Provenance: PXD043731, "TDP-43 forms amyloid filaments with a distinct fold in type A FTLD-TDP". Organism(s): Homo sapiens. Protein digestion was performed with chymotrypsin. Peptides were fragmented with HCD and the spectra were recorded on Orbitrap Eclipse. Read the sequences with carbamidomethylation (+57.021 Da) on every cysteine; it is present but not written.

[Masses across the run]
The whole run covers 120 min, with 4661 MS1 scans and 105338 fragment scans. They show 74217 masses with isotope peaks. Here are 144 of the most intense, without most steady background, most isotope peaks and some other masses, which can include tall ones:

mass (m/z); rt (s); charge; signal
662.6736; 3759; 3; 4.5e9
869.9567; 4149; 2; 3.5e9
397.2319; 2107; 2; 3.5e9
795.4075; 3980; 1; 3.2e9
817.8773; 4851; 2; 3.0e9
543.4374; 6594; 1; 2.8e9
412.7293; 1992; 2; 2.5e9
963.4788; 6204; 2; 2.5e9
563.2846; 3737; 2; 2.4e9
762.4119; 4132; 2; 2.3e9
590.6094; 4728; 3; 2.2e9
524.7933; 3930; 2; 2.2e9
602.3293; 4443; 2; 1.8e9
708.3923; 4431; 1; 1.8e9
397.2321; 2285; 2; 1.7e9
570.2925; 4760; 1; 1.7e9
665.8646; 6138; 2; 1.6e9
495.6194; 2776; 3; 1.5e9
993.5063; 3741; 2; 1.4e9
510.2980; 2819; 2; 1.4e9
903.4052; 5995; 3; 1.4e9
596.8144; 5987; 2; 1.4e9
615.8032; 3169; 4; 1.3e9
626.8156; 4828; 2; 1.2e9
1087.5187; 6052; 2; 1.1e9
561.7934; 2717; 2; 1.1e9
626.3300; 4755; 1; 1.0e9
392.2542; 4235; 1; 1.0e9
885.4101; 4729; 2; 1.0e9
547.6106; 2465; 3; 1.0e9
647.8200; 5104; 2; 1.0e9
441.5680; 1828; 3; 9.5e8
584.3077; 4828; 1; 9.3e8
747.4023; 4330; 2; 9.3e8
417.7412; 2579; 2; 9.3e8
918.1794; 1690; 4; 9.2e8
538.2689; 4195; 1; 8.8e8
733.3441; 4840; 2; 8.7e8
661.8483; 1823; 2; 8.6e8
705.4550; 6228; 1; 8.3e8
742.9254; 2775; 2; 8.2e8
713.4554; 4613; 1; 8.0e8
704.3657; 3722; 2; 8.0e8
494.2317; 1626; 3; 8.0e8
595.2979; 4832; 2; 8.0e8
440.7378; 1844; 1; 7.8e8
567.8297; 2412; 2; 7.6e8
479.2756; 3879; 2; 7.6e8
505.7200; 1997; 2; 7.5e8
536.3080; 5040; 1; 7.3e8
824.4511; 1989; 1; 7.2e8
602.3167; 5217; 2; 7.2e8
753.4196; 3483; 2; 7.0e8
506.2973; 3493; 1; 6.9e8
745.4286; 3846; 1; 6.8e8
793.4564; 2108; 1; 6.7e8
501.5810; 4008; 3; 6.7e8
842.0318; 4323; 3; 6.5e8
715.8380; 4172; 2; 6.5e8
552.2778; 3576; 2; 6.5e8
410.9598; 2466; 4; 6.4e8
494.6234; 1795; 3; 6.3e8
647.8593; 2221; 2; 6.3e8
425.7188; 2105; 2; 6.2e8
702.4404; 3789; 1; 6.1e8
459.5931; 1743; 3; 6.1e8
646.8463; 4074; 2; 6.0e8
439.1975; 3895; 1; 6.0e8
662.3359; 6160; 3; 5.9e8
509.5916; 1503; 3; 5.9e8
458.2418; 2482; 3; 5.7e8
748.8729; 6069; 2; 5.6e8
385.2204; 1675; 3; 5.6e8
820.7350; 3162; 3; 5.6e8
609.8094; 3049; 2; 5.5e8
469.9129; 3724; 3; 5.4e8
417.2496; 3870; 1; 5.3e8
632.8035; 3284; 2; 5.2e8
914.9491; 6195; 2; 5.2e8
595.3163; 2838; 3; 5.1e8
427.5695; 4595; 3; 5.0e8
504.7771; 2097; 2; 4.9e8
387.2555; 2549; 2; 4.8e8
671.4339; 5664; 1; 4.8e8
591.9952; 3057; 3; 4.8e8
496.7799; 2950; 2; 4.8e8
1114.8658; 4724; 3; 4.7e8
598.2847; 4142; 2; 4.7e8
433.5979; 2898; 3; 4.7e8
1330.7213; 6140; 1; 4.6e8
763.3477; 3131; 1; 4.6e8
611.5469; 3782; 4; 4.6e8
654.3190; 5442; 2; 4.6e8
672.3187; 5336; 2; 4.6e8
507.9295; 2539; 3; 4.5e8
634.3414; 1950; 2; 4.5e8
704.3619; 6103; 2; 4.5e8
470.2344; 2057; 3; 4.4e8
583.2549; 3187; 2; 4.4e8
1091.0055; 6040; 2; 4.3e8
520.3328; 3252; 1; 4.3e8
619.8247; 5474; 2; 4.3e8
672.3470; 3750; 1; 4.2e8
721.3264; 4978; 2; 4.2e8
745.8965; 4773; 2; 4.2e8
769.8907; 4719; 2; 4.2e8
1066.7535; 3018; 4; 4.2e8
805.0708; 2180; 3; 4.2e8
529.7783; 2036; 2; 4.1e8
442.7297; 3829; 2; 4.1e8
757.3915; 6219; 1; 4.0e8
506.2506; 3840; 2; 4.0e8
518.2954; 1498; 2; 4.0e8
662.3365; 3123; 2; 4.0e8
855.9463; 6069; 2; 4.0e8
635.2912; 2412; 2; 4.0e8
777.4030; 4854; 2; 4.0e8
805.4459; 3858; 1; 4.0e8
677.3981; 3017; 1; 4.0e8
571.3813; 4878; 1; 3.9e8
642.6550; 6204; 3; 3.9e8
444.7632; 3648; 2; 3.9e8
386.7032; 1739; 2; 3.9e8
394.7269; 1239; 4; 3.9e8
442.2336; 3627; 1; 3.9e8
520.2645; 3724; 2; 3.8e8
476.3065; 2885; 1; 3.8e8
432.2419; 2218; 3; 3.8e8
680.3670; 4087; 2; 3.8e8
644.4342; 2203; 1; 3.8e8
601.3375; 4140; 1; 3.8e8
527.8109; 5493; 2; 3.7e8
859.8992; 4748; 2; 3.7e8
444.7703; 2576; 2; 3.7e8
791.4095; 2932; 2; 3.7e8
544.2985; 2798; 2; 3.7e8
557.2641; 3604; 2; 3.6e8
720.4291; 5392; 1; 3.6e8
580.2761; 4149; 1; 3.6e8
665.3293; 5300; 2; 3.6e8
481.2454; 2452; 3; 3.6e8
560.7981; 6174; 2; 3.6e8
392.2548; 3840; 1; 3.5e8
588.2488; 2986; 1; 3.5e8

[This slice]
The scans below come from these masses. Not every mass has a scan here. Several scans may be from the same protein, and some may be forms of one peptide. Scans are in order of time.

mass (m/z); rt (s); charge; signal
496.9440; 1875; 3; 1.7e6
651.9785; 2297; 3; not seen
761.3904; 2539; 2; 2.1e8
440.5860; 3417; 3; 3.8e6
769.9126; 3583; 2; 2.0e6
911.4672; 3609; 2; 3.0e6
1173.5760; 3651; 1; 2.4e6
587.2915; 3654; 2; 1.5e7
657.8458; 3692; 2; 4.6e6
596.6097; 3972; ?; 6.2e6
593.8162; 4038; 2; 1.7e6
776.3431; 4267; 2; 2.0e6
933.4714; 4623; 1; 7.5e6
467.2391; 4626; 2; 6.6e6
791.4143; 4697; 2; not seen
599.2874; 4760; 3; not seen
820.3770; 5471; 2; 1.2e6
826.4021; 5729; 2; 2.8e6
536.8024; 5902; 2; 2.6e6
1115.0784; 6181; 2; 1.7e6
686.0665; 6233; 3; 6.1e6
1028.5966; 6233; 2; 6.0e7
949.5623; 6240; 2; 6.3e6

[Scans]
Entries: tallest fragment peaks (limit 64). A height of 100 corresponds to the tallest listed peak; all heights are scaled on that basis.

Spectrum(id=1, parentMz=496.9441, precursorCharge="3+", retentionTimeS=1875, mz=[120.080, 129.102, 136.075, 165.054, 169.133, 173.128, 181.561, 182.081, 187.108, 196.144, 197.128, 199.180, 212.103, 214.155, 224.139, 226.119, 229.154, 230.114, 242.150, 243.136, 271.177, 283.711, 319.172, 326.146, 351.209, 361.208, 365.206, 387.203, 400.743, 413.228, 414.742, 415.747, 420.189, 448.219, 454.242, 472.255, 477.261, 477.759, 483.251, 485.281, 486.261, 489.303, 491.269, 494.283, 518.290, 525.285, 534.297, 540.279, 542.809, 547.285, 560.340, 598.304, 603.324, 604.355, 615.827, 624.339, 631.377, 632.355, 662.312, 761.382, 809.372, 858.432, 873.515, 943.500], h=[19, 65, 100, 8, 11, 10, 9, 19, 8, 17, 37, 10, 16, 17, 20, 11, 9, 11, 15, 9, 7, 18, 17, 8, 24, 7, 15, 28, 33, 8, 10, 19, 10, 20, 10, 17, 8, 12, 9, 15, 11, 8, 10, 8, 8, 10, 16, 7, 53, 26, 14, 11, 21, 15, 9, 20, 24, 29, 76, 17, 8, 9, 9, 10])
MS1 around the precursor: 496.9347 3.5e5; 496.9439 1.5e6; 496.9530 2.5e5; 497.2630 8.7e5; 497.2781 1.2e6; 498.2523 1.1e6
Rank 1: QLYPNNKAAKTQL - secure
Source protein: Peptidyl-prolyl cis-trans isomerase FKBP4 (FKBP4, Q02790)
What each peak is: 361.208 (y3) | 489.303 (y4) | 560.340 (y5) | 631.377 (y6) | 873.515 (y8) | 494.283 (y9++) | 542.809 (y10++) | 624.339 (y11++) | 242.150 (b2) | 243.136 (y2-NH3) | 485.281 (y9-H2O++) | 534.297 (y10-NH3++) | 615.827 (y11-NH3++) | 224.139 (b2-H2O) | 387.203 (b3-H2O) | 598.304 (b5-H2O) | 214.155 (a2) | 491.269 (prec-NH3+++) | 271.177 (internal-KAA) | 326.146 (internal-PNN) | 454.242 (internal-PNNK) | 136.075 (Imm-Y)

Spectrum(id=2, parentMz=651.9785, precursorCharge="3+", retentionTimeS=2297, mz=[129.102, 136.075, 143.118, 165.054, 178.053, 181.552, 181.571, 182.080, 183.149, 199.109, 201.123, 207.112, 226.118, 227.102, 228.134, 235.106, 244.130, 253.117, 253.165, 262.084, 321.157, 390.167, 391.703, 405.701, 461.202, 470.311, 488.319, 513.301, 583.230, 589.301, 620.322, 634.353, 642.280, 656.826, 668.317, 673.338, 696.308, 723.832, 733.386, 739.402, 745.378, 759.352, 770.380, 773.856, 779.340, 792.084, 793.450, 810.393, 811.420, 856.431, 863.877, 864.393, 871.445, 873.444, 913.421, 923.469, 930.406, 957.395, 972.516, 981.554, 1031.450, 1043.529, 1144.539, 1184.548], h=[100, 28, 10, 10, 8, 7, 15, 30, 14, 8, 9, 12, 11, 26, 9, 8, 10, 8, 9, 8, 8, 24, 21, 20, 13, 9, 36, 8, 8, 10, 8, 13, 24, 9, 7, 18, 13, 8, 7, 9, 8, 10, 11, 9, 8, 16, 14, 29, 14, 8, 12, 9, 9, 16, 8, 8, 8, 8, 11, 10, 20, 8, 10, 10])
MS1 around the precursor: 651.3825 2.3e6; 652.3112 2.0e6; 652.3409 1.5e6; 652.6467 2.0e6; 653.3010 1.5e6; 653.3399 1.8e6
Rank 1: KVGEVCHITCKPEYAY - secure
Source protein: Peptidyl-prolyl cis-trans isomerase FKBP4 (FKBP4, Q02790)
What each peak is: 182.080 (y1) | 253.117 (y2) | 642.280 (y5) | 770.380 (y6) | 930.406 (y7) | 1031.450 (y8) | 1144.539 (y9) | 863.877 (y14++) | 913.421 (y15++) | 513.301 (b5) | 673.338 (b6) | 810.393 (b7) | 405.701 (b7++) | 923.469 (b8) | 1184.548 (b10) | 656.826 (b11++) | 235.106 (y2-H2O) | 199.109 (b4-NH3++) | 390.167 (internal-PEY) | 461.202 (internal-PEYA) | 136.075 (Imm-Y)

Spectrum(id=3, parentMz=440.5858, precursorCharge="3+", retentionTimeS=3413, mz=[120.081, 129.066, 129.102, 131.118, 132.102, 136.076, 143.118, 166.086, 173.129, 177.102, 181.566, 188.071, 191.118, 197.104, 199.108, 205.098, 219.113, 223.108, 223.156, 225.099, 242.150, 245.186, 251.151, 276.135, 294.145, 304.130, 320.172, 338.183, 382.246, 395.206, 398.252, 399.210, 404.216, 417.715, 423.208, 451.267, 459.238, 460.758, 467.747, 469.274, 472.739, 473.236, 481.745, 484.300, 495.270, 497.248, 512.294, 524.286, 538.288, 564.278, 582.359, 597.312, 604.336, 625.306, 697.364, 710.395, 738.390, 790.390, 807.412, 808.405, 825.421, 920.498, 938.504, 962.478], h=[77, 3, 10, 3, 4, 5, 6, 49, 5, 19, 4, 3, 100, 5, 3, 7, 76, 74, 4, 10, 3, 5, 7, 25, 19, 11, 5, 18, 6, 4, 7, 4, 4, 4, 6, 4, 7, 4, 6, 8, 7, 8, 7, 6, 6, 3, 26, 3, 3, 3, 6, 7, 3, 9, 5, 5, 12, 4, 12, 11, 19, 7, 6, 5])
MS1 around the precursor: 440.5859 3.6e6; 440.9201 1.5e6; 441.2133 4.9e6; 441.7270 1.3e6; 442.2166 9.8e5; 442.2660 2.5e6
Rank 1: IQRNPEISHLL - secure
Source protein: Ubiquilin-2 (UBQLN2, Q9UHD9)
What each peak is: 132.102 (y1) | 245.186 (y2) | 382.246 (y3) | 469.274 (y4) | 582.359 (y5) | 242.150 (b2) | 398.252 (b3) | 512.294 (b4) | 738.390 (b6) | 938.504 (b8) | 538.288 (b9++) | 451.267 (y4-H2O) | 191.118 (b3-NH3++) | 495.270 (b4-NH3) | 920.498 (b8-H2O) | 484.300 (a4) | 710.395 (a6) | 320.172 (internal-ISH-H2O) | 338.183 (internal-ISH) | 399.210 (internal-QRN) | 497.248 (internal-RNPE) | 564.278 (internal-PEISH)

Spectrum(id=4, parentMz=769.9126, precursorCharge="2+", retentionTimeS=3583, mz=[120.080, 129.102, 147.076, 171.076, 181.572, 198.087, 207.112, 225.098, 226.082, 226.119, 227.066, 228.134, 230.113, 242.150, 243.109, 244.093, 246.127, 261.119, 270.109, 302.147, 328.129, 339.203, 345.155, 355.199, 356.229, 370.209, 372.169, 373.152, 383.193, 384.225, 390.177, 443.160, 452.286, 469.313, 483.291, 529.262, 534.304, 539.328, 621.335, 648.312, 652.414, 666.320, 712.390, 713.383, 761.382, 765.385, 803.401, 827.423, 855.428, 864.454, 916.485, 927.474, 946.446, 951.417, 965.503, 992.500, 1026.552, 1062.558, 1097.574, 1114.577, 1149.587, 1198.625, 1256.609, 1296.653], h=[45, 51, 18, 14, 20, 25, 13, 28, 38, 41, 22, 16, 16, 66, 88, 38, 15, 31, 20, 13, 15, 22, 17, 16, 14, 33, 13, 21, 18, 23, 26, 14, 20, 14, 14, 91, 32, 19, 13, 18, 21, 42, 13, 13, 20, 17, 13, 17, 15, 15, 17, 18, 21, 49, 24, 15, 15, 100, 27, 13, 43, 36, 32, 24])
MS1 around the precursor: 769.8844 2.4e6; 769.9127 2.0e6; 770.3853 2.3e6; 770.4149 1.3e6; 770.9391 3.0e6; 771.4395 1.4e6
Rank 1: LQQITENPQLIQN - probable
Source protein: Ubiquilin-2 (UBQLN2, Q9UHD9)
What each peak is: 261.119 (y2) | 712.390 (y6) | 242.150 (b2) | 370.209 (b3) | 483.291 (b4) | 713.383 (b6) | 827.423 (b7) | 243.109 (y2-H2O) | 244.093 (y2-NH3)

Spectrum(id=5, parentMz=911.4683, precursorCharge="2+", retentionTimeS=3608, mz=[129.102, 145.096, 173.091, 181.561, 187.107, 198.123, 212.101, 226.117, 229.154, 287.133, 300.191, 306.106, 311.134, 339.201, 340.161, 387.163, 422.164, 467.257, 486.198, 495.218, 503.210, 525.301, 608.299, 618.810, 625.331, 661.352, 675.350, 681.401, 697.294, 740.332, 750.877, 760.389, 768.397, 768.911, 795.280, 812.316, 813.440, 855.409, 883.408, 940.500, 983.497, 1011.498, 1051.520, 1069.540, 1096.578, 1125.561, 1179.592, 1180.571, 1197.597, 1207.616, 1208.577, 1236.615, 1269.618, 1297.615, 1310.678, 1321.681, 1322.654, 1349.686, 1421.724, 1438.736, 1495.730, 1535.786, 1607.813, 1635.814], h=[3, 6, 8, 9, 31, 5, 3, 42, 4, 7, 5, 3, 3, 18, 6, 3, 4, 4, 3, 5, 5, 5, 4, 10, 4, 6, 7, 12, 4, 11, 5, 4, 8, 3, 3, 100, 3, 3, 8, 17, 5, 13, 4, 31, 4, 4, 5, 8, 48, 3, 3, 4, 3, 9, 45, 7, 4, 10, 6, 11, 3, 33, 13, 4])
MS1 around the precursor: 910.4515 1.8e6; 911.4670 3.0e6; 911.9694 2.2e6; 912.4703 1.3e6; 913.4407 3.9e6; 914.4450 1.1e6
Rank 1: TANPQLQEQMRPQLPA - secure
Source protein: Ubiquilin-2 (UBQLN2, Q9UHD9)
What each peak is: 187.107 (y2) | 300.191 (y3) | 525.301 (y5) | 681.401 (y6) | 940.500 (y8) | 1069.540 (y9) | 1197.597 (y10) | 1310.678 (y11) | 1438.736 (y12) | 1535.786 (y13) | 768.397 (y13++) | 173.091 (b2) | 287.133 (b3) | 625.331 (b6) | 1297.615 (b11) | 1635.814 (b14) | 1051.520 (y9-H2O) | 1179.592 (y10-H2O) | 1180.571 (y10-NH3) | 1421.724 (y12-NH3) | 495.218 (b5-NH3) | 608.299 (b6-NH3) | 145.096 (a2) | 1607.813 (a14) | 198.123 (internal-PQ-CO) | 212.101 (internal-NP) | 226.117 (internal-PQ) | 339.201 (internal-PQL) | 340.161 (internal-NPQ) | 467.257 (internal-PQLQ)

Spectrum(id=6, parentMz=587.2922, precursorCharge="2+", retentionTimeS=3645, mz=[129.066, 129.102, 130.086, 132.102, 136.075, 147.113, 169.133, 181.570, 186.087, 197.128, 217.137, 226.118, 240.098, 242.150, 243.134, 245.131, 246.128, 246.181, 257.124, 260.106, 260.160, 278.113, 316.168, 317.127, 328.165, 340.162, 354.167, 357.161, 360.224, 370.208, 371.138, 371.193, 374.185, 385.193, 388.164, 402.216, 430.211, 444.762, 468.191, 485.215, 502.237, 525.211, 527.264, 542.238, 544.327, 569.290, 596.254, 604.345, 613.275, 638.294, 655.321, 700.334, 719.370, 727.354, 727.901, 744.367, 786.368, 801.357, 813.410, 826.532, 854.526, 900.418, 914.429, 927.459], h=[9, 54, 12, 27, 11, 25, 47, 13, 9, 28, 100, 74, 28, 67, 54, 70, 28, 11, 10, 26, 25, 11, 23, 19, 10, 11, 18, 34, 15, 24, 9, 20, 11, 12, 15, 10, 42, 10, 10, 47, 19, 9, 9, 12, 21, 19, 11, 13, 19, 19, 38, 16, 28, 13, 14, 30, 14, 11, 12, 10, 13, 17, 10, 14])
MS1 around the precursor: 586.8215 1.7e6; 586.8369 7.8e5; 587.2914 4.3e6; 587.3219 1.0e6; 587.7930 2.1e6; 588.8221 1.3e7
Rank 1: IMANPQMQQL - secure
Source protein: Ubiquilin-2 (UBQLN2, Q9UHD9) (or a close relative)
What each peak is: 132.102 (y1) | 260.160 (y2) | 744.367 (y6) | 245.131 (b2) | 316.168 (b3) | 430.211 (b4) | 527.264 (b5) | 655.321 (b6) | 786.368 (b7) | 914.429 (b8) | 242.150 (y2-H2O) | 243.134 (y2-NH3) | 370.208 (y3-H2O) | 371.193 (y3-NH3) | 502.237 (y4-NH3) | 638.294 (b6-NH3) | 217.137 (a2) | 402.216 (a4) | 317.127 (internal-MAN) | 340.162 (internal-NPQ) | 357.161 (internal-PQM) | 388.164 (internal-QMQ) | 485.215 (internal-PQMQ) | 613.275 (internal-PQMQQ)

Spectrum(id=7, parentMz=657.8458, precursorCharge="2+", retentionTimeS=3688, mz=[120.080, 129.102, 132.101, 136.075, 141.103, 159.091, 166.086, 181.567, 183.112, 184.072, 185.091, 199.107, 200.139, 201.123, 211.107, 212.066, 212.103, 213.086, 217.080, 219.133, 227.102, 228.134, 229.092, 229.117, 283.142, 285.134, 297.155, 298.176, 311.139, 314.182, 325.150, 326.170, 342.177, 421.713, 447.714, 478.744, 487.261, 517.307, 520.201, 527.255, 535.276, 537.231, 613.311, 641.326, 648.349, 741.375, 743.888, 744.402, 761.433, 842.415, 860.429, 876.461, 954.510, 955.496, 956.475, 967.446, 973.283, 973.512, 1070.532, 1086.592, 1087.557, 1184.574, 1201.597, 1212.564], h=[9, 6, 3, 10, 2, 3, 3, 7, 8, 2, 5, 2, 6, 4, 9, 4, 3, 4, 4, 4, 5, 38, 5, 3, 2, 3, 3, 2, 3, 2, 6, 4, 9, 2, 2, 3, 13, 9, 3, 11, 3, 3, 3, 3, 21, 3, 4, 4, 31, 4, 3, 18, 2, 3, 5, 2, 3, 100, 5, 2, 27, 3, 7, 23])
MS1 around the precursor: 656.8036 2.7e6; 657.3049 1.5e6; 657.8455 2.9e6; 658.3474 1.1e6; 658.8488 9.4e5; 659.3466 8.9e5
Rank 1: LNNPDIMRQTL - secure
Source protein: Ubiquilin-2 (UBQLN2, Q9UHD9) (or a close relative)
What each peak is: 132.101 (y1) | 517.307 (y4) | 648.349 (y5) | 761.433 (y6) | 876.461 (y7) | 973.512 (y8) | 487.261 (y8++) | 1087.557 (y9) | 1201.597 (y10) | 228.134 (b2) | 342.177 (b3) | 744.402 (y6-NH3) | 955.496 (y8-H2O) | 478.744 (y8-NH3++) | 1070.532 (y9-NH3) | 535.276 (y9-H2O++) | 1184.574 (y10-NH3) | 211.107 (b2-NH3) | 325.150 (b3-NH3) | 537.231 (b5-NH3) | 200.139 (a2) | 314.182 (a3) | 185.091 (internal-PD-CO) | 201.123 (internal-DI-CO) | 212.103 (internal-NP) | 213.086 (internal-PD) | 229.092 (internal-NN) | 229.117 (internal-DI) | 326.170 (internal-PDI) | 613.311 (internal-PDIMR) | 741.375 (internal-PDIMRQ)

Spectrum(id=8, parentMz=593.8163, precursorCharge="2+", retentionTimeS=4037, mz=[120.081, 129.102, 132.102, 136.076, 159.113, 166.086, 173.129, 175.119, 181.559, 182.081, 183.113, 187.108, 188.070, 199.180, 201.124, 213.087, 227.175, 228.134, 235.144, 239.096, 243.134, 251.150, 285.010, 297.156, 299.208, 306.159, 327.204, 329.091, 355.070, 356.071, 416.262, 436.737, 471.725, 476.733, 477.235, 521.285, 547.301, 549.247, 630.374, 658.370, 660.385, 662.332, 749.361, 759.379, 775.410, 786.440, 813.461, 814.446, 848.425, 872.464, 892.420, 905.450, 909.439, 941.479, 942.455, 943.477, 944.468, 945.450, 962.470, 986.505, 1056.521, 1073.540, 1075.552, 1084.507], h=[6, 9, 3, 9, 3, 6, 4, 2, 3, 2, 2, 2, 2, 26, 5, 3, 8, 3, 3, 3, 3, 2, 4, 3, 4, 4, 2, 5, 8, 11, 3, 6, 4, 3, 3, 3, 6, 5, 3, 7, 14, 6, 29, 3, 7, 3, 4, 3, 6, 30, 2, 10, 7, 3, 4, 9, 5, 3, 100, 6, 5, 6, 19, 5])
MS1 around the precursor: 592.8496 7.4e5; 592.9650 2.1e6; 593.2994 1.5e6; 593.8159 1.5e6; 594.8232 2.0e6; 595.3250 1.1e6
Rank 1: LSNPDLMRQL - secure
Source protein: Ubiquilin-2 (UBQLN2, Q9UHD9) (or a close relative)
What each peak is: 132.102 (y1) | 416.262 (y3) | 547.301 (y4) | 660.385 (y5) | 775.410 (y6) | 872.464 (y7) | 436.737 (y7++) | 986.505 (y8) | 1073.540 (y9) | 201.124 (b2) | 243.134 (y2-NH3) | 1056.521 (y9-NH3) | 183.113 (b2-H2O) | 297.156 (b3-H2O) | 173.129 (a2)

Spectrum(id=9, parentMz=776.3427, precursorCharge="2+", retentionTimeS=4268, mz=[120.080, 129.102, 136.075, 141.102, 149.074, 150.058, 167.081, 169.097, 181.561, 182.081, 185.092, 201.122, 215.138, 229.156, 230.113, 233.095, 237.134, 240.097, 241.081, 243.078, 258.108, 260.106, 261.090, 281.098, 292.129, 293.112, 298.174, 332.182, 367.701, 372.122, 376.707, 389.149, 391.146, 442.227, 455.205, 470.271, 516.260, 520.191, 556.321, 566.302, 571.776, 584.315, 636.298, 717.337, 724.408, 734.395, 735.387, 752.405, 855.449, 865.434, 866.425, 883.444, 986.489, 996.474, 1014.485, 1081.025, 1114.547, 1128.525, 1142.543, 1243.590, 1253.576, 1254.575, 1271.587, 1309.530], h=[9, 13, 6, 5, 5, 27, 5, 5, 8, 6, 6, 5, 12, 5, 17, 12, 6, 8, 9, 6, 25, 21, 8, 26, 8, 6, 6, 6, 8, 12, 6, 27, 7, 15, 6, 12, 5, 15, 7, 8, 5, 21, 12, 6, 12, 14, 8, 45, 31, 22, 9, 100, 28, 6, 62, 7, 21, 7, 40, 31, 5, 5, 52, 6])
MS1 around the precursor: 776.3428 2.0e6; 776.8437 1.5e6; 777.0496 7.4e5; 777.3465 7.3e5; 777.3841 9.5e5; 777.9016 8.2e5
Rank 1: EIARNPAMMQEMM - uncertain / ELARNPAMMQEMM - uncertain
Mass alone cannot separate the I and L versions.
Source protein: Ubiquilin-2 (UBQLN2, Q9UHD9) (or a close relative)
What each peak is, taking the likeliest candidate: 150.058 (y1) | 281.098 (y2) | 470.271 (b4) | 584.315 (b5) | 752.405 (b7) | 376.707 (b7++) | 883.444 (b8) | 442.227 (b8++) | 1014.485 (b9) | 1142.543 (b10) | 571.776 (b10++) | 1271.587 (b11) | 636.298 (b11++) | 520.191 (y4-H2O) | 566.302 (b5-H2O) | 332.182 (b6-H2O++) | 734.395 (b7-H2O) | 367.701 (b7-H2O++) | 865.434 (b8-H2O) | 866.425 (b8-NH3) | 996.474 (b9-H2O) | 1253.576 (b11-H2O) | 215.138 (a2) | 556.321 (a5) | 724.408 (a7) | 855.449 (a8) | 986.489 (a9) | 1114.547 (a10) | 1243.590 (a11) | 141.102 (internal-PA-CO) | 169.097 (internal-PA) | 230.113 (internal-QE-CO) | 233.095 (internal-EM-CO) | 240.097 (internal-QE-H2O) | 243.078 (internal-EM-H2O) | 258.108 (internal-QE) | 260.106 (internal-MQ) | 261.090 (internal-EM) | 389.149 (internal-MQE) | 391.146 (internal-MMQ) | 1254.575 (b11-H2O isotope)

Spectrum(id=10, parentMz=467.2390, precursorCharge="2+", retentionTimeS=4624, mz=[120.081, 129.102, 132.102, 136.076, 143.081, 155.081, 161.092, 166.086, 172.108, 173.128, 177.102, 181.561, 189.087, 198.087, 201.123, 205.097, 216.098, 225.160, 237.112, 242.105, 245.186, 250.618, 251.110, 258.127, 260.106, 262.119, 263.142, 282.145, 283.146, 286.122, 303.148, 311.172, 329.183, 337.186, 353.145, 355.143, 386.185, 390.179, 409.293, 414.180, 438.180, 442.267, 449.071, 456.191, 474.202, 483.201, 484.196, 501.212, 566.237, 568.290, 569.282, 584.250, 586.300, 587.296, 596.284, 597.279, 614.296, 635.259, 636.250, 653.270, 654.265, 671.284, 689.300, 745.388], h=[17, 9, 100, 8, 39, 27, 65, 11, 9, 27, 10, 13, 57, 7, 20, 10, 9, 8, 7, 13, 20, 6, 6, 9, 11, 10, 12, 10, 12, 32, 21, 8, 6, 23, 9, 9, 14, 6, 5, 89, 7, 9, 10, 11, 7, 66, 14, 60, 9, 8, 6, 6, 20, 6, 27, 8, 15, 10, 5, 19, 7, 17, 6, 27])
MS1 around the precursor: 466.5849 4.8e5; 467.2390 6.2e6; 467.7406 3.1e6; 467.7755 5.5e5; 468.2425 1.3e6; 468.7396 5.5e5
Rank 1: STPGMQSLL - probable
Source protein: Ubiquilin-2 (UBQLN2, Q9UHD9)
What each peak is: 132.102 (y1) | 245.186 (y2) | 745.388 (y7) | 189.087 (b2) | 474.202 (b5) | 442.267 (y4-H2O) | 456.191 (b5-H2O) | 584.250 (b6-H2O) | 671.284 (b7-H2O) | 161.092 (a2) | 286.122 (internal-PGM) | 311.172 (internal-QSL-H2O) | 329.183 (internal-QSL) | 414.180 (internal-PGMQ) | 501.212 (internal-PGMQS) | 614.296 (internal-PGMQSL)

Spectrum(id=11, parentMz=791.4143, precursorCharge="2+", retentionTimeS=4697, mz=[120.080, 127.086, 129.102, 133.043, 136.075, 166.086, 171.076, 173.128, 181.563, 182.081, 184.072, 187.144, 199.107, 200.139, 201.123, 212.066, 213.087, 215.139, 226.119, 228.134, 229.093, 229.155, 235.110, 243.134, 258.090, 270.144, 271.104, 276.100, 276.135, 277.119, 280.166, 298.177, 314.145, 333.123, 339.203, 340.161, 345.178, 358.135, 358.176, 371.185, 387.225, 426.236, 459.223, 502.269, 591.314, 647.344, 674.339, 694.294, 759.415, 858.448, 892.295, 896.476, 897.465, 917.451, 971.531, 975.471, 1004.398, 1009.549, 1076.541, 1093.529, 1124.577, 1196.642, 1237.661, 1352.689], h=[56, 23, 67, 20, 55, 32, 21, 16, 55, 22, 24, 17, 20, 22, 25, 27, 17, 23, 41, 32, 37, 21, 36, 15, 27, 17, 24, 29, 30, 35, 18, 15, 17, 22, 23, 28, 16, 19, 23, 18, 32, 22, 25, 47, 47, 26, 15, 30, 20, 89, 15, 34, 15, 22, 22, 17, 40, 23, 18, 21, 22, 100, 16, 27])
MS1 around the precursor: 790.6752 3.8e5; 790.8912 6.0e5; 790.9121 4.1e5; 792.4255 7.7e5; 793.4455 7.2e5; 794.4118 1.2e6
Rank 1: AGANAPQLPNPEVRF with an M+1 precursor - probable
Source protein: Ubiquilin-2 (UBQLN2, Q9UHD9)
What each peak is: 166.086 (y1) | 647.344 (y5) | 858.448 (y7) | 971.531 (y8) | 1196.642 (y10) | 314.145 (b4) | 917.451 (b10-NH3) | 120.080 (Imm-F)

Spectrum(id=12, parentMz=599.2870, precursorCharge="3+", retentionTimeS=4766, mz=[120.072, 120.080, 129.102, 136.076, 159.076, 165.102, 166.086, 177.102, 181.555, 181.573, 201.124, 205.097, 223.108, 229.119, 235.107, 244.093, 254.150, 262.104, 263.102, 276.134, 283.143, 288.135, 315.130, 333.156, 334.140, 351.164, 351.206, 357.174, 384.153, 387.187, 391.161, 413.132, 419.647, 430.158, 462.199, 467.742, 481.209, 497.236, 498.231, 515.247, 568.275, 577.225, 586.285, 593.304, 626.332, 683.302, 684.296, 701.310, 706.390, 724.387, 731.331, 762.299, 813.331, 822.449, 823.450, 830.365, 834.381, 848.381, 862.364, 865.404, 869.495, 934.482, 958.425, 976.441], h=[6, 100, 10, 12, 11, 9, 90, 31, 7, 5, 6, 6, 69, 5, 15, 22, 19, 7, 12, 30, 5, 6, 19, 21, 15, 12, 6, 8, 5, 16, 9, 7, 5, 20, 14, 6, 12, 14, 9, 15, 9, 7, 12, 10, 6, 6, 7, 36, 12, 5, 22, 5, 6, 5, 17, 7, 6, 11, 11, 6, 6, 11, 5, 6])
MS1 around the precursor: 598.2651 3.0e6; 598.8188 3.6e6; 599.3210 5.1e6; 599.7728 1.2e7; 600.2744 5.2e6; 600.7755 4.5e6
Rank 1: REGTGTEMPMIGDRVF - probable
Source protein: Peptidyl-prolyl cis-trans isomerase FKBP4 (FKBP4, Q02790)
What each peak is: 166.086 (y1) | 593.304 (y5) | 706.390 (y6) | 934.482 (y8) | 467.742 (y8++) | 731.331 (b7) | 862.364 (b8) | 834.381 (a8) | 120.080 (Imm-F)

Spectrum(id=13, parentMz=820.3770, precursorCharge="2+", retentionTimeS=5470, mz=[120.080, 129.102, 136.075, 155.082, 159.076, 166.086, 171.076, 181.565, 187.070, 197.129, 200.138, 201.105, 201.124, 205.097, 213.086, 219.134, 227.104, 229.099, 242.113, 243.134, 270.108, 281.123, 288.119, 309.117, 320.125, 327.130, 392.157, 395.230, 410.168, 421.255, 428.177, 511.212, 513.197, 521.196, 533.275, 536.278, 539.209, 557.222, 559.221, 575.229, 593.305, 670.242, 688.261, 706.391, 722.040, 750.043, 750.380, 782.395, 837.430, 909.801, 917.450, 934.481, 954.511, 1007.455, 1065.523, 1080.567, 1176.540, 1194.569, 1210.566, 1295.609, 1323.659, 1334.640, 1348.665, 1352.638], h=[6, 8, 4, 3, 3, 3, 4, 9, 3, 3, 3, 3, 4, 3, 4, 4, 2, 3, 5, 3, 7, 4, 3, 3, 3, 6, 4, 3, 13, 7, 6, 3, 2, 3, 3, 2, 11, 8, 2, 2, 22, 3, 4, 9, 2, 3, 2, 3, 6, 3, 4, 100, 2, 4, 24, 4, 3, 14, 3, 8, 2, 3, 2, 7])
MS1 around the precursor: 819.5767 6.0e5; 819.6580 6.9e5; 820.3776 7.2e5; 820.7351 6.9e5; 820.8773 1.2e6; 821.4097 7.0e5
Against scan 12, this peptide measures about 156.10 Da lighter. Shared peaks include that scan's y1, y5, y6 and y8. Moved by the same mass: scan 12's b7 to 575.229 (b6 here).
Rank 1: EGTGTEMPMIGDRVF - secure
Source protein: Peptidyl-prolyl cis-trans isomerase FKBP4 (FKBP4, Q02790)
What each peak is: 166.086 (y1) | 421.255 (y3) | 536.278 (y4) | 593.305 (y5) | 706.391 (y6) | 837.430 (y7) | 934.481 (y8) | 1065.523 (y9) | 533.275 (y9++) | 1194.569 (y10) | 1295.609 (y11) | 1352.638 (y12) | 187.070 (b2) | 288.119 (b3) | 575.229 (b6) | 917.450 (y8-NH3) | 1176.540 (y10-H2O) | 1334.640 (y12-H2O) | 270.108 (b3-H2O) | 327.130 (b4-H2O) | 428.177 (b5-H2O) | 557.222 (b6-H2O) | 688.261 (b7-H2O) | 159.076 (a2) | 201.105 (internal-MP-CO) | 229.099 (internal-MP) | 120.080 (Imm-F)

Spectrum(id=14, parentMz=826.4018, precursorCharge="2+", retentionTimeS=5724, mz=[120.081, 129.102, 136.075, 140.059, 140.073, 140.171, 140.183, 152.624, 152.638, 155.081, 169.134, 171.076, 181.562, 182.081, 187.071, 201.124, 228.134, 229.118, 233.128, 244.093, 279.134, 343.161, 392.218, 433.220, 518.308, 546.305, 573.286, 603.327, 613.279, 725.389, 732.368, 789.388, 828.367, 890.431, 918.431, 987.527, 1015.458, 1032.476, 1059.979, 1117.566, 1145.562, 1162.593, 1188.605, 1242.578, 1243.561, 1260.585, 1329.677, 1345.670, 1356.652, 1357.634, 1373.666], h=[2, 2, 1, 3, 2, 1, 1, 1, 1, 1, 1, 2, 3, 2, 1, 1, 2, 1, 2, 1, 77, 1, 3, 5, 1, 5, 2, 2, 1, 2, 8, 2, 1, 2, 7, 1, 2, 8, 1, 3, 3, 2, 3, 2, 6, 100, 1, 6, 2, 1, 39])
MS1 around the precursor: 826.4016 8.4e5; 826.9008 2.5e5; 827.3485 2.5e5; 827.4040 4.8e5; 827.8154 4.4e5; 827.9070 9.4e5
Rank 1: RFEIGEGENLDLPY - secure
Source protein: Peptidyl-prolyl cis-trans isomerase FKBP4 (FKBP4, Q02790)
What each peak is: 182.081 (y1) | 279.134 (y2) | 392.218 (y3) | 433.220 (b3) | 546.305 (b4) | 603.327 (b5) | 732.368 (b6) | 789.388 (b7) | 918.431 (b8) | 1032.476 (b9) | 1145.562 (b10) | 573.286 (b10++) | 1260.585 (b11) | 1373.666 (b12) | 1242.578 (b11-H2O) | 1243.561 (b11-NH3) | 1356.652 (b12-NH3) | 518.308 (a4) | 890.431 (a8) | 1117.566 (a10) | 1345.670 (a12) | 187.071 (internal-GE) | 201.124 (internal-LD-CO) | 228.134 (internal-NL) | 229.118 (internal-LD) | 244.093 (internal-EN) | 343.161 (internal-NLD) | 120.081 (Imm-F) | 136.075 (Imm-Y)

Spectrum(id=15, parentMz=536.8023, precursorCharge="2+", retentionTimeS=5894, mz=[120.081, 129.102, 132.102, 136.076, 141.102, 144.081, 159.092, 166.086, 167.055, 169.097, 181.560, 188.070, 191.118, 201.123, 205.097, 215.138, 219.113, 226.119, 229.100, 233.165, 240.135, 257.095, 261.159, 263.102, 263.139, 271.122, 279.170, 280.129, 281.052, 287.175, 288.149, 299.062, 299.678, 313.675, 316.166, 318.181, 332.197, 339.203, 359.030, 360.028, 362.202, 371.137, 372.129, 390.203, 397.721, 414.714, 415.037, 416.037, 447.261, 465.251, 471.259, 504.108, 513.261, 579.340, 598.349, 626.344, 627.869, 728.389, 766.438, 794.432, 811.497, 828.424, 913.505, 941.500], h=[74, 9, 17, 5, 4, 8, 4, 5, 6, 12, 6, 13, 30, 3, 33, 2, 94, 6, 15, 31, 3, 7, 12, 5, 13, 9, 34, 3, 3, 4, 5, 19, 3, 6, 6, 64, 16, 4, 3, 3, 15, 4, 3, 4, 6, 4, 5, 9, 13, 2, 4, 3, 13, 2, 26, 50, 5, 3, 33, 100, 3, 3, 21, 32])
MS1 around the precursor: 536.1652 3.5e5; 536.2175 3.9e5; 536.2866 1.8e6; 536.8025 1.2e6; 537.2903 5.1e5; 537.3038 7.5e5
Rank 1: MRPQLPAFL - secure
Source protein: Ubiquilin-2 (UBQLN2, Q9UHD9)
What each peak is: 132.102 (y1) | 279.170 (y2) | 447.261 (y4) | 288.149 (b2) | 513.261 (b4) | 626.344 (b5) | 313.675 (b5++) | 362.202 (b6++) | 794.432 (b7) | 397.721 (b7++) | 941.500 (b8) | 471.259 (b8++) | 261.159 (y2-H2O) | 332.197 (y3-H2O) | 271.122 (b2-NH3) | 598.349 (a5) | 766.438 (a7) | 913.505 (a8) | 316.166 (internal-PAF) | 339.203 (internal-PQL) | 120.081 (Imm-F)

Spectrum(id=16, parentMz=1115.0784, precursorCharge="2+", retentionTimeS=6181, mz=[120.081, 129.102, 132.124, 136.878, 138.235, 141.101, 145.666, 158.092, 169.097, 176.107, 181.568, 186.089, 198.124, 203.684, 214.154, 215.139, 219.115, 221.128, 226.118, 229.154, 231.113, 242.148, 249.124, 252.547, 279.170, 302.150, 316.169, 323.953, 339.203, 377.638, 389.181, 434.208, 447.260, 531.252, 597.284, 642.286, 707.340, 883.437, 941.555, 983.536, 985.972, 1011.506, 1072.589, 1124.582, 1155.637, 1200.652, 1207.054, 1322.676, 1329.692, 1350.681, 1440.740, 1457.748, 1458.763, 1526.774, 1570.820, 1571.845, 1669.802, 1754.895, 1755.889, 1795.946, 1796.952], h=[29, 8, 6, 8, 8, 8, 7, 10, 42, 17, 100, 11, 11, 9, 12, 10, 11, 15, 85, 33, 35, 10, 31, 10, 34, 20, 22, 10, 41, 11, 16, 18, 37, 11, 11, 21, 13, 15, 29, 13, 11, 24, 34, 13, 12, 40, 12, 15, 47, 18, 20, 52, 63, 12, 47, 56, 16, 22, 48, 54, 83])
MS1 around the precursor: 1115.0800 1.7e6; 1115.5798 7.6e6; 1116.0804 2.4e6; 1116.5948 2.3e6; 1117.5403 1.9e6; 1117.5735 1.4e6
Relative to scan 15, the neutral mass is about 1156.55 Da heavier. The peaks in common include scan 15's y2 and y4. Moved by the same mass: that scan's b4 to 1669.802 (b14 here).
Rank 1: FTANPQLQEQMRPQLPAFL - secure
Source protein: Ubiquilin-2 (UBQLN2, Q9UHD9)
What each peak is: 279.170 (y2) | 447.260 (y4) | 941.555 (y8) | 1072.589 (y9) | 1200.652 (y10) | 1329.692 (y11) | 1457.748 (y12) | 1570.820 (y13) | 1795.946 (y15) | 249.124 (b2) | 434.208 (b4) | 531.252 (b5) | 1669.802 (b14) | 1440.740 (y12-NH3) | 231.113 (b2-H2O) | 302.150 (b3-H2O) | 642.286 (b6-NH3) | 883.437 (b8-NH3) | 221.128 (a2) | 141.101 (internal-PA-CO) | 169.097 (internal-PA) | 198.124 (internal-PQ-CO) | 214.154 (internal-QL-CO) | 226.118 (internal-PQ) | 242.148 (internal-QL) | 339.203 (internal-PQL) | 120.081 (Imm-F) | 1458.763 (y12 isotope) | 1796.952 (y15 isotope)

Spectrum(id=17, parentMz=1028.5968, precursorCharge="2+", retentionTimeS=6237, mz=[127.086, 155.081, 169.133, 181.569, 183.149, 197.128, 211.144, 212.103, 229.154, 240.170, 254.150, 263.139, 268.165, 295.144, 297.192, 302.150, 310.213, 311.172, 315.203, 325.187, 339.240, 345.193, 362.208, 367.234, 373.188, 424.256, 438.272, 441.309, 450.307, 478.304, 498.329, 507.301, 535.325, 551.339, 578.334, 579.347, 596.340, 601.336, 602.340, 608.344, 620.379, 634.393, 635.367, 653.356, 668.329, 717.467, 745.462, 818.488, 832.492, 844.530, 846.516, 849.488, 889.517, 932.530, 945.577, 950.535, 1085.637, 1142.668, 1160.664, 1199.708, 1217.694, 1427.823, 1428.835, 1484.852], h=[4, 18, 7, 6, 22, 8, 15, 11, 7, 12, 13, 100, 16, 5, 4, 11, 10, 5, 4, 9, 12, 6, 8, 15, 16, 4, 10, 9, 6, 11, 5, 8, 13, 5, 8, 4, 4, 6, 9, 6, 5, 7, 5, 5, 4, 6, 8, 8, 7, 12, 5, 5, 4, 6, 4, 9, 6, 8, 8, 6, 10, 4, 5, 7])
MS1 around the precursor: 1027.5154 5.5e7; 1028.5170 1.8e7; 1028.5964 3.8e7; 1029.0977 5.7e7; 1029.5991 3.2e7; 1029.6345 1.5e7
Rank 1: GTAIGPVGPVTPIGPIGPIVPF - probable
Source protein: Ubiquilin-2 (UBQLN2, Q9UHD9)
What each peak is: 263.139 (y2) | 362.208 (y3) | 596.340 (b7) | 653.356 (b8) | 849.488 (b10) | 950.535 (b11) | 1160.664 (b13) | 1217.694 (b14) | 1427.823 (b16) | 1484.852 (b17) | 212.103 (b3-H2O) | 325.187 (b4-H2O) | 578.334 (b7-H2O) | 932.530 (b11-H2O) | 1142.668 (b13-H2O) | 254.150 (internal-GPV) | 268.165 (internal-IGP) | 310.213 (internal-PIV) | 311.172 (internal-GPVG) | 367.234 (internal-IGPV) | 478.304 (internal-PIGPI) | 535.325 (internal-PIGPIG) | 1428.835 (b16 isotope)

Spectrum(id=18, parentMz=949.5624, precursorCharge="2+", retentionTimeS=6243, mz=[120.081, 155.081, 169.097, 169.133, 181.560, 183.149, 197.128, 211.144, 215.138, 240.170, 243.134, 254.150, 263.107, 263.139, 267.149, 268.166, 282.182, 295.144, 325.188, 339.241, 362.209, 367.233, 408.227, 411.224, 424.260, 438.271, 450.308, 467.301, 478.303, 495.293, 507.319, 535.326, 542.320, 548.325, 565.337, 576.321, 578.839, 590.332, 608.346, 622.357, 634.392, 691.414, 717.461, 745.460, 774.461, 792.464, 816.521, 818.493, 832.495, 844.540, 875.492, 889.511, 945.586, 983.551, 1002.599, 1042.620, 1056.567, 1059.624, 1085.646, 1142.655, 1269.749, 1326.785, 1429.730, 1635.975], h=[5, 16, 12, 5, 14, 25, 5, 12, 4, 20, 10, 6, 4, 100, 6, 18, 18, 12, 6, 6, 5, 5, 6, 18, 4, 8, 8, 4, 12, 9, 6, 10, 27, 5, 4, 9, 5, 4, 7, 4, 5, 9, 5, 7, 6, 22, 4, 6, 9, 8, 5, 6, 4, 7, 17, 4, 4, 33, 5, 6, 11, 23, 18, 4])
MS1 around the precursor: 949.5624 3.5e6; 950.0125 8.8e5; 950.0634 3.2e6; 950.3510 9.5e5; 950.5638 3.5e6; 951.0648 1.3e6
Against scan 17, the neutral mass is about 158.07 Da lighter. Shared peaks include scan 17's y2 and y3. Shifted by that mass: that scan's b7 to 438.271 (b5 here), b8 to 495.293 (b6 here), b10 to 691.414 (b8 here), b11 to 792.464 (b9 here), b13 to 1002.599 (b11 here).
Rank 1: AIGPVGPVTPIGPIGPIVPF - secure
Source protein: Ubiquilin-2 (UBQLN2, Q9UHD9)
What each peak is: 263.139 (y2) | 362.209 (y3) | 438.271 (b5) | 495.293 (b6) | 691.414 (b8) | 792.464 (b9) | 889.511 (b10) | 1002.599 (b11) | 1059.624 (b12) | 1269.749 (b14) | 1326.785 (b15) | 1635.975 (b18) | 774.461 (b9-H2O) | 467.301 (a6) | 254.150 (internal-GPV) | 268.166 (internal-IGP) | 325.188 (internal-GPIG) | 367.233 (internal-IGPV) | 478.303 (internal-PIGPI) | 535.326 (internal-PIGPIG) | 565.337 (internal-PVTPIG) | 120.081 (Imm-F)

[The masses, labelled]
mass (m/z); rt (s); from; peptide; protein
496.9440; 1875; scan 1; QLYPNNKAAKTQL; FKBP4
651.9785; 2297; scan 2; KVGEVCHITCKPEYAY; FKBP4
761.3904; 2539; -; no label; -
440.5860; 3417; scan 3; IQRNPEISHLL; UBQLN2
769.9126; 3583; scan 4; LQQITENPQLIQN; UBQLN2
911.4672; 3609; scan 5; TANPQLQEQMRPQLPA; UBQLN2
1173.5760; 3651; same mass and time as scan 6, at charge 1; IMANPQMQQL; UBQLN2 (or a close relative)
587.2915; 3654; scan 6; IMANPQMQQL; UBQLN2 (or a close relative)
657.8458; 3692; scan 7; LNNPDIMRQTL; UBQLN2 (or a close relative)
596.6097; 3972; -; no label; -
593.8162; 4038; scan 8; LSNPDLMRQL; UBQLN2 (or a close relative)
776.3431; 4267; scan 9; EIARNPAMMQEMM (I or L uncertain); UBQLN2 (or a close relative)
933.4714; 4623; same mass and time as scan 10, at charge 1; STPGMQSLL; UBQLN2
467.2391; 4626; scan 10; STPGMQSLL; UBQLN2
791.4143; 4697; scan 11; AGANAPQLPNPEVRF with an M+1 precursor; UBQLN2
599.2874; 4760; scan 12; REGTGTEMPMIGDRVF; FKBP4
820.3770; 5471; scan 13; EGTGTEMPMIGDRVF; FKBP4
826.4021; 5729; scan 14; RFEIGEGENLDLPY; FKBP4
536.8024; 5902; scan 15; MRPQLPAFL; UBQLN2
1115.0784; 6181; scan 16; FTANPQLQEQMRPQLPAFL; UBQLN2
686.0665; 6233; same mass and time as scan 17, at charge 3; GTAIGPVGPVTPIGPIGPIVPF; UBQLN2
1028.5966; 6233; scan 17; GTAIGPVGPVTPIGPIGPIVPF; UBQLN2
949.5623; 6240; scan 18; AIGPVGPVTPIGPIGPIVPF; UBQLN2

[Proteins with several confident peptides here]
- Scans 1, 2, 12, 13 and 14: 5 peptides of Peptidyl-prolyl cis-trans isomerase FKBP4 (FKBP4, Q02790). These scans cover residues 39-54, 98-113, 189-202 and 381-393 of its 459 residues.
- Scans 3, 4, 5, 6, 7, 8, 9, 10, 11, 15, 16, 17 and 18: 13 peptides of Ubiquilin-2 (UBQLN2, Q9UHD9). These scans cover residues 195-248, 365-385, 416-434, 486-507 and 568-582 of its 624 residues. 4 of the peptides could also come from a close relative.